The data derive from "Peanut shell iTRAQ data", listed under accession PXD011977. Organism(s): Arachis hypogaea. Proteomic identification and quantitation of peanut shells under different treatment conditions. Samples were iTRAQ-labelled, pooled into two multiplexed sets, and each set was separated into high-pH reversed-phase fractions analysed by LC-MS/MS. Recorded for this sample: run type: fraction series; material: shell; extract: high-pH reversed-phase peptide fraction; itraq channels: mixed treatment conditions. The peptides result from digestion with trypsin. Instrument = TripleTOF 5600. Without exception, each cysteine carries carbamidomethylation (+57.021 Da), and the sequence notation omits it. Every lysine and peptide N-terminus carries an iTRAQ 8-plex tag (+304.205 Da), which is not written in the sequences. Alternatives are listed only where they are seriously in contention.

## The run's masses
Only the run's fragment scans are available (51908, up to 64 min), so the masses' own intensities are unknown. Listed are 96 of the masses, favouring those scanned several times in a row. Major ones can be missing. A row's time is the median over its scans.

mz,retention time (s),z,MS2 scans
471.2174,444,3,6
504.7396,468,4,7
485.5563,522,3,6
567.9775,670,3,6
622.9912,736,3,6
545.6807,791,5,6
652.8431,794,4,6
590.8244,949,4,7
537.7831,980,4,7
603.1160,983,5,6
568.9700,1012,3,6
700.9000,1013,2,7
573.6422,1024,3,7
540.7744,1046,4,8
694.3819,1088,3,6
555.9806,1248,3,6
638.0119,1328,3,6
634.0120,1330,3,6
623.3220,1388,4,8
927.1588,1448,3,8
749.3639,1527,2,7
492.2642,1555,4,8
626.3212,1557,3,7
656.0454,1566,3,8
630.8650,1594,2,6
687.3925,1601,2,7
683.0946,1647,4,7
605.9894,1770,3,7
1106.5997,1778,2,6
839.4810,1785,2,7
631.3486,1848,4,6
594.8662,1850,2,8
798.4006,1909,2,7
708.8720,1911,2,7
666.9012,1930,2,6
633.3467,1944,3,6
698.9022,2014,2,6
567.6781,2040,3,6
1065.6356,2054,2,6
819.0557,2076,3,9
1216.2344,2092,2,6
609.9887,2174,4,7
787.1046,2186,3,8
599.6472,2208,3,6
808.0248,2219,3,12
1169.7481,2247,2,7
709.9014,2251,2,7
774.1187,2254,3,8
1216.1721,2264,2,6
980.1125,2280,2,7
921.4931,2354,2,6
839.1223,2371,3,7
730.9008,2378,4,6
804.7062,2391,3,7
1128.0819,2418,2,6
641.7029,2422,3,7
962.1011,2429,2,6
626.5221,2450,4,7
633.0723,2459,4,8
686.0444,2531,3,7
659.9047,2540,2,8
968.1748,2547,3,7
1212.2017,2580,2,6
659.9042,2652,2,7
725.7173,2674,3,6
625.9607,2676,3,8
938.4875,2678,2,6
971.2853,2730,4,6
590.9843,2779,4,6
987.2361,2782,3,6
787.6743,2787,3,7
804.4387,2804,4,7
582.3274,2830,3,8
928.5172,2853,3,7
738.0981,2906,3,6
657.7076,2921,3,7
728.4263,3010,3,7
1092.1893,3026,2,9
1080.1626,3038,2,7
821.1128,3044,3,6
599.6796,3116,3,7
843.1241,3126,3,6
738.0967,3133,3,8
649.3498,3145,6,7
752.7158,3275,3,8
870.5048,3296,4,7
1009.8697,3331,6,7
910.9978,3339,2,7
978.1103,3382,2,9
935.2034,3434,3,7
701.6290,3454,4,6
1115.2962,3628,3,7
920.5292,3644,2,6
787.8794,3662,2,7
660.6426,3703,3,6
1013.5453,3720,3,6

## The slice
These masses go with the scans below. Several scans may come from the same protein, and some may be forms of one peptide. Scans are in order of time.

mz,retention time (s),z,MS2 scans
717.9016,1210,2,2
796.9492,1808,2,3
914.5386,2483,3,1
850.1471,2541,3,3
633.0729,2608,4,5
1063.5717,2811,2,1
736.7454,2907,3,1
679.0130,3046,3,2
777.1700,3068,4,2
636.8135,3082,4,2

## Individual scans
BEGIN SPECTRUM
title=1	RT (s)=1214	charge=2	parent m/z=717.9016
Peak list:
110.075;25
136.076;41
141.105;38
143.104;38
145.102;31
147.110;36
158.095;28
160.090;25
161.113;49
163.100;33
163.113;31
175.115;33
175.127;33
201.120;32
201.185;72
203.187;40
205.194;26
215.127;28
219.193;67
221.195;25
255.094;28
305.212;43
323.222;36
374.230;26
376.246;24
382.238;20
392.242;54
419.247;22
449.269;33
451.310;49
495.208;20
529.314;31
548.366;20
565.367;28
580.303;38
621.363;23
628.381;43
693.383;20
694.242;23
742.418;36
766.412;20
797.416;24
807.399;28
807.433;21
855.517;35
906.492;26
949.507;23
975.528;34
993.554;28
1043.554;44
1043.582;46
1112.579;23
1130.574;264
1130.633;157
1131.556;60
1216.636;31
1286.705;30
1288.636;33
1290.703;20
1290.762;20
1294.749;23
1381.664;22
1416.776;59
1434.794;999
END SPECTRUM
Peptide call: SGMLNVSPIGR
Confidence: 90%
From: Phosphomannomutase (Ahy_B03g066808, A0A445A4X4)
Fragment annotation:
158.095  y1-NH3
305.212  whole tag
392.242  b1
419.247  y8-H2O^2
449.269  b2
529.314  y5
580.303  b3
628.381  y6
693.383  b4
742.418  y7
807.433  b5
855.517  y8
906.492  b6
975.528  b7-H2O
1043.554  y10
1434.794  precursor

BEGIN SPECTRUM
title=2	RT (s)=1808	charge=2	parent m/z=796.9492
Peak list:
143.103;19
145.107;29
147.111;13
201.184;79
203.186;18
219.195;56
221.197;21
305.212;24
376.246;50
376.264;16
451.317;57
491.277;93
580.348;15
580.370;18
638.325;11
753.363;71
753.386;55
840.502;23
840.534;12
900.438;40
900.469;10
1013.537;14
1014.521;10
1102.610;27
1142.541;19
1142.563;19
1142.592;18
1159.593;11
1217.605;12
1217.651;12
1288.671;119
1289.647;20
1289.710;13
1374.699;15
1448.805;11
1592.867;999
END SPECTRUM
Peptide call: ADFDFLEK
Confidence: 99%
From: Xylose isomerase (Ahy_B03g064806, A0A445A0D9)
Fragment annotation:
305.212  whole tag
376.246  b1
451.317  y1
491.277  b2
580.370  y2
753.363  b4
840.502  y4
900.438  b5
1013.537  b6
1102.610  y6
1142.563  b7
1217.651  y7
1592.867  precursor

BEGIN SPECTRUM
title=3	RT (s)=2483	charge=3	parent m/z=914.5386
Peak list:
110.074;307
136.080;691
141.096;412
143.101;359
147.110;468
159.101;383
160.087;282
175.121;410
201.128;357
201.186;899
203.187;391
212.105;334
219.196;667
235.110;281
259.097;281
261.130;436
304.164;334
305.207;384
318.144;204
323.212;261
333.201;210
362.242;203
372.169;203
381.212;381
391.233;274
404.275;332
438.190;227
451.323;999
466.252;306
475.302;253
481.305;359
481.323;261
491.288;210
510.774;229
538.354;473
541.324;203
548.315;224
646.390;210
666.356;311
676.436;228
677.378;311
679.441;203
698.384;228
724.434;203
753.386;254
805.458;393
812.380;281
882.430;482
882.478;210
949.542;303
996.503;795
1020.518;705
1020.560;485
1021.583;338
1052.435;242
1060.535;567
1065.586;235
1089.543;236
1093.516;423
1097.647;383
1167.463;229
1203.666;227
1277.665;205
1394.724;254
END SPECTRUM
Peptide call: TYENLAPTVTLHFTGLDLK
Confidence: 60%
From: Peptidase A1 domain-containing protein (Ahy_A07g033407, A0A445C9G1), if the peptide is right
Fragment annotation:
110.074  H immonium
451.323  y1
541.324  a2
679.441  y3
1097.647  y7
1394.724  b10

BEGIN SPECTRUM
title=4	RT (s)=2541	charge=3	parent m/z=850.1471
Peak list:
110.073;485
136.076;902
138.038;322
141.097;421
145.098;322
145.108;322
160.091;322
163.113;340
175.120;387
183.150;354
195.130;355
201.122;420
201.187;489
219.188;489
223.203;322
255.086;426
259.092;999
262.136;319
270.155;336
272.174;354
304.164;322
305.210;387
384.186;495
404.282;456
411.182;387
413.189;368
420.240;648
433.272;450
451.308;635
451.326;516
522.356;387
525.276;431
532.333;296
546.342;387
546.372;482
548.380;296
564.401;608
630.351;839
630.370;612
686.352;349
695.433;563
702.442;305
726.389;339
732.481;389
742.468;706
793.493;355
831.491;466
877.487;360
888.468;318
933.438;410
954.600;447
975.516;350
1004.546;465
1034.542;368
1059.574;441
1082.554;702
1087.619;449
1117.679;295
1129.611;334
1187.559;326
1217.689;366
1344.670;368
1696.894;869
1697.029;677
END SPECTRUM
Peptide call: AGIPVLVYSGDQDSVIPLTGSR
Confidence: 90%
From: Carboxypeptidase (Ahy_A04g017267, A0A445DAJ7)
Fragment annotation:
136.076  Y immonium
160.091  y3^2
175.120  y1
305.210  whole tag
433.272  b2
630.351  y6
742.468  b5
1117.679  b8
1344.670  y13

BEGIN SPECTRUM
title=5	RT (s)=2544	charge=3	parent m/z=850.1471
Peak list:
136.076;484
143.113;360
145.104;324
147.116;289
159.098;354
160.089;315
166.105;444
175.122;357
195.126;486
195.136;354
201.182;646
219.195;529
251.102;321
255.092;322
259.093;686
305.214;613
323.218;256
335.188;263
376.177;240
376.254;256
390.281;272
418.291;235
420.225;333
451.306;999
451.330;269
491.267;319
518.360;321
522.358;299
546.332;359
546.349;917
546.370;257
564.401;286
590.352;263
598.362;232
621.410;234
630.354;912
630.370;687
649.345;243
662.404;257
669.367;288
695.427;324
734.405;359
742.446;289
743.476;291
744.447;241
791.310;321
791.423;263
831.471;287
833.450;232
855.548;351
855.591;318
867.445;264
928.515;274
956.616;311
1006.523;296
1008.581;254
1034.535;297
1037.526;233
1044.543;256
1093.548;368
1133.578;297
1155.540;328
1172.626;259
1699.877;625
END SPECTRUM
Same precursor as scan 4 and at about the same time. Shared peaks include that scan's y1, y3^2 and y6.
Peptide call: AGIPVLVYSGDQDSVIPLTGSR
Confidence: 90%
From: Carboxypeptidase (Ahy_A04g017267, A0A445DAJ7)
Fragment annotation:
136.076  Y immonium
160.089  y3^2
175.122  y1
305.214  whole tag
376.254  b1
420.225  y4
518.360  a3
546.349  b3
630.354  y6
855.548  b6
1172.626  y11

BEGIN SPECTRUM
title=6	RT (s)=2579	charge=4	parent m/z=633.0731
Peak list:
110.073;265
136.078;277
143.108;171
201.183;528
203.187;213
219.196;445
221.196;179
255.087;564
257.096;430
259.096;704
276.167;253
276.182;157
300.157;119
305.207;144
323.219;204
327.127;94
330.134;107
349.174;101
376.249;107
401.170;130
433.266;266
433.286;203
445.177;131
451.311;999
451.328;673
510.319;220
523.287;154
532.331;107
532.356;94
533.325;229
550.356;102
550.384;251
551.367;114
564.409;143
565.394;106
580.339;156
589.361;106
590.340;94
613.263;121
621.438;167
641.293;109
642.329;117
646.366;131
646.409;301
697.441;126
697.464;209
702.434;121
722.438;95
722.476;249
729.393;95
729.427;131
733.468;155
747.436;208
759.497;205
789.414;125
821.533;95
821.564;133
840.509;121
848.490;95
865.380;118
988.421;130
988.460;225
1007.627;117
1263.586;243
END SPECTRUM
Peptide call: QVGGTFSSLGAFDTCFVK
Confidence: 90%
From: Peptidase A1 domain-containing protein (Ahy_A07g033407, A0A445C9G1)
Fragment annotation:
433.266  b1
451.311  y1
532.331  b2
550.384  y2
589.361  b3
697.464  y3
729.427  b5-H2O
747.436  b5

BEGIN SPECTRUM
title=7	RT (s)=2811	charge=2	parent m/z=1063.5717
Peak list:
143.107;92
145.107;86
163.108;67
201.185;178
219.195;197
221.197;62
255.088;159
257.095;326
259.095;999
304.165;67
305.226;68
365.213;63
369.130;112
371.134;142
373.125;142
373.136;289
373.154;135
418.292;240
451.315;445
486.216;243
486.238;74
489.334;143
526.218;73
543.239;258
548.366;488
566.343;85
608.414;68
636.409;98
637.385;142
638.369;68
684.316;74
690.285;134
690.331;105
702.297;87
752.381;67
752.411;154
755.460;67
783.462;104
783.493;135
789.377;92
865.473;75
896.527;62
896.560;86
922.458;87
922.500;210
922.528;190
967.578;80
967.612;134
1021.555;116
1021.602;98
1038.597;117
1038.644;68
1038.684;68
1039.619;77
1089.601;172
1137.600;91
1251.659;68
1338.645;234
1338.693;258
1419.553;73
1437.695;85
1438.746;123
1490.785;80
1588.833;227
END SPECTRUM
Peptide call: no reliable match

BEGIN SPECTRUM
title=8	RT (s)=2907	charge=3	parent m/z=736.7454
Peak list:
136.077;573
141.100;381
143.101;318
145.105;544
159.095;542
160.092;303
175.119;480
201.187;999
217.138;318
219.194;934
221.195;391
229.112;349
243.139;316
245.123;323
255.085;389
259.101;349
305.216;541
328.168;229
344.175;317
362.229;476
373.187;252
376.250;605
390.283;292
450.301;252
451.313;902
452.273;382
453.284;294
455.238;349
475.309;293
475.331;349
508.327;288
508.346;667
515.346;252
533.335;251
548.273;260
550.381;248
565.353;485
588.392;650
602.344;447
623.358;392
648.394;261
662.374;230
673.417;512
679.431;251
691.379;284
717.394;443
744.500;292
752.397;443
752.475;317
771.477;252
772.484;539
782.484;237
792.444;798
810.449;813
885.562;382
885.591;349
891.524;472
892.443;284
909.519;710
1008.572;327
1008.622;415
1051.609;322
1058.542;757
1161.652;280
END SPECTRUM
Peptide call: FLTGSVVFSTLEDGK
Confidence: 99%
From: Serine aminopeptidase S33 domain-containing protein (Ahy_B06g081144, A0A444YK88)
Fragment annotation:
344.175  int(TLE)
451.313  y1
452.273  b1
508.327  y2
565.353  b2
623.358  y3
648.394  b3-H2O
691.379  y10-NH3^2
752.397  y4
792.444  b5-H2O
810.449  b5
891.524  b6-H2O
909.519  b6
1008.572  b7

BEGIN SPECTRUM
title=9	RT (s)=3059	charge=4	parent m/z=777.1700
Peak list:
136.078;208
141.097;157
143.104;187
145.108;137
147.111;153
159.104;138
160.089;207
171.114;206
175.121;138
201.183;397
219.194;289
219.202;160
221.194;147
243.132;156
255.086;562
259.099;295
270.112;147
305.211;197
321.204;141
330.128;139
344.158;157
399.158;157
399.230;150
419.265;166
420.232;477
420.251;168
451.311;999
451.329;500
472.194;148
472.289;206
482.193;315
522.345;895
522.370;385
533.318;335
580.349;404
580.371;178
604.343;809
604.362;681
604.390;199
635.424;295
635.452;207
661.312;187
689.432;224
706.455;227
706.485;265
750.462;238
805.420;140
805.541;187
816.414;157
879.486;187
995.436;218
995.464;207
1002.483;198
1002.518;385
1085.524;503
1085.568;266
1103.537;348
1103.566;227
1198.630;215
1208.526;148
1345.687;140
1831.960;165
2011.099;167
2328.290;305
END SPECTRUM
Peptide call: DIAPDGETLEEANANLDEVVALAK
Confidence: 90%
From: Xylose isomerase (Ahy_B03g064806, A0A445A0D9)
Fragment annotation:
305.211  whole tag
420.232  b1
451.311  y1
522.345  y2
533.318  b2
604.362  b3
635.452  y3
706.485  y4
805.541  y5
1002.518  b7
1085.524  b8-H2O
1103.566  b8
1198.630  b9-H2O
1345.687  b10

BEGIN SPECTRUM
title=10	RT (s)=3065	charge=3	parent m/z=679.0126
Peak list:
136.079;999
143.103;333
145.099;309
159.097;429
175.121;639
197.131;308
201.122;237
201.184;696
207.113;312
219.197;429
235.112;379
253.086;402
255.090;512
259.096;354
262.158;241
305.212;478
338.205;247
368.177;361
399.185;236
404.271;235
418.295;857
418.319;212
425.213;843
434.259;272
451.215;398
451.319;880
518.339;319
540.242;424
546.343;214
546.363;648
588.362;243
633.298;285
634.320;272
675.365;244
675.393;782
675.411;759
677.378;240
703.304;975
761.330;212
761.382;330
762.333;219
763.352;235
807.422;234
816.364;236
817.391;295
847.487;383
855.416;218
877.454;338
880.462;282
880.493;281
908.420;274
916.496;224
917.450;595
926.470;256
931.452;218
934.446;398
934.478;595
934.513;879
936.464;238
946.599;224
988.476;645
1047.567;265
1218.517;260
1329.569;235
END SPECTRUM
Peptide call: LQEMAGLATLYDYSR
Confidence: 99%
From: Carboxypeptidase (Ahy_A04g019925, A0A445DGQ5)
Fragment annotation:
175.121  y1
305.212  whole tag
418.295  b1
425.213  y3
540.242  y4
546.363  b2
675.393  b3
703.304  y5
916.496  b6-H2O
917.450  y7
934.513  b6
988.476  y8
1047.567  b7

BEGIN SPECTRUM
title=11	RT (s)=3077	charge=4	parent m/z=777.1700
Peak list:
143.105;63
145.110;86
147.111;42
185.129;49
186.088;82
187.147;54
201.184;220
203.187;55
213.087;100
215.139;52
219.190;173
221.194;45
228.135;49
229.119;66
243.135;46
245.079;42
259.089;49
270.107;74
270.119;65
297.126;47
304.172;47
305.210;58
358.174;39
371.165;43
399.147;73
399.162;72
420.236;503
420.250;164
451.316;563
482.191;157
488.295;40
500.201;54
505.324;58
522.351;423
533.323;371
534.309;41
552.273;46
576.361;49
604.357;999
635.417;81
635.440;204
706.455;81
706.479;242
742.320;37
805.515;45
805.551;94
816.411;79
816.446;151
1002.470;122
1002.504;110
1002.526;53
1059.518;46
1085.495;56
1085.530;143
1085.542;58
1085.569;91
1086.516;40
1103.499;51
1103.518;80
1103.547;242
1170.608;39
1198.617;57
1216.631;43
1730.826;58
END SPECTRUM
Same precursor as scan 9 and at about the same time. Recurring here: scan 9's b3, b7, b8, y1, y2, y3, y4 and y5.
Peptide call: DIAPDGETLEEANANLDEVVALAK
Confidence: 99%
From: Xylose isomerase (Ahy_B03g064806, A0A445A0D9)
Fragment annotation:
185.129  int(IA)
186.088  int(AN)
213.087  int(PD)
215.139  int(TL)
228.135  int(NL)
229.119  int(LD)
243.135  int(LE)
270.107  int(PDG)
305.210  whole tag
371.165  int(ANAN)
399.147  int(PDGE)
420.236  b1
451.316  y1
505.324  a2
522.351  y2
533.323  b2
576.361  a3
604.357  b3
635.440  y3
706.479  y4
805.551  y5
816.446  b5
1002.504  b7
1085.542  b8-H2O
1103.547  b8
1198.617  b9-H2O
1216.631  b9
1730.826  b14

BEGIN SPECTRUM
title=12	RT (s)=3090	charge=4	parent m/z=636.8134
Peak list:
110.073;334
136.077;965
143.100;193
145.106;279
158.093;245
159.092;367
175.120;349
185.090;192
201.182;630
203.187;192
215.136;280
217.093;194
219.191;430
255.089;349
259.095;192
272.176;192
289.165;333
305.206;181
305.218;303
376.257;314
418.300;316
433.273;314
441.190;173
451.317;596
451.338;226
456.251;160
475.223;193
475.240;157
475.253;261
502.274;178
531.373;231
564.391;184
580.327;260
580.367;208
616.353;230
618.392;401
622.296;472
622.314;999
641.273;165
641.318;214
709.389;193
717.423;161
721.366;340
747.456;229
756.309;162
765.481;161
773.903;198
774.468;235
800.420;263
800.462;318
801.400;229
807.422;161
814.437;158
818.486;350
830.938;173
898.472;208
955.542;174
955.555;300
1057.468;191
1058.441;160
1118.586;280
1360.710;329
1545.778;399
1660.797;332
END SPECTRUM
Peptide call: ALEVTHYLEGENYVFWGGR
Confidence: 99%
From: Xylose isomerase (Ahy_B03g064806, A0A445A0D9)
Fragment annotation:
110.073  H immonium
136.077  Y immonium
158.093  y1-NH3
159.092  W immonium
175.120  y1
289.165  y3
376.257  b1
475.240  y4
616.353  b8^2
622.314  y5
709.389  b10^2
721.366  y6
773.903  b11^2
818.486  b5
830.938  b12^2
955.555  b6

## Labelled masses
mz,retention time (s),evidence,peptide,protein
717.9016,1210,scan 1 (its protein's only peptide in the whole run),SGMLNVSPIGR,Phosphomannomutase (A0A445A4X4) (rests on one peptide)
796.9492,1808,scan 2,ADFDFLEK,Xylose isomerase (A0A445A0D9)
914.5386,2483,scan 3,TYENLAPTVTLHFTGLDLK (uncertain),"Peptidase A1 domain-containing protein (A0A445C9G1), if the peptide is right"
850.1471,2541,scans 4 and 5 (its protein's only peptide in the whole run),AGIPVLVYSGDQDSVIPLTGSR,Carboxypeptidase (A0A445DAJ7) (rests on one peptide)
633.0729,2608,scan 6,QVGGTFSSLGAFDTCFVK,Peptidase A1 domain-containing protein (A0A445C9G1)
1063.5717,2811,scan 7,unknown,-
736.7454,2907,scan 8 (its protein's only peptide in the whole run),FLTGSVVFSTLEDGK,Serine aminopeptidase S33 domain-containing protein (A0A444YK88) (rests on one peptide)
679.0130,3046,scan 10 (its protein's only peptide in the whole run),LQEMAGLATLYDYSR,Carboxypeptidase (A0A445DGQ5) (rests on one peptide)
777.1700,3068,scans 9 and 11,DIAPDGETLEEANANLDEVVALAK,Xylose isomerase (A0A445A0D9)
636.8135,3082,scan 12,ALEVTHYLEGENYVFWGGR,Xylose isomerase (A0A445A0D9)

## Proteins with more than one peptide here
- Scans 2, 9, 11 and 12: 3 peptides of Xylose isomerase (Ahy_B03g064806, A0A445A0D9). These scans cover residues 144-167, 238-256 and 468-475 of its 501 residues.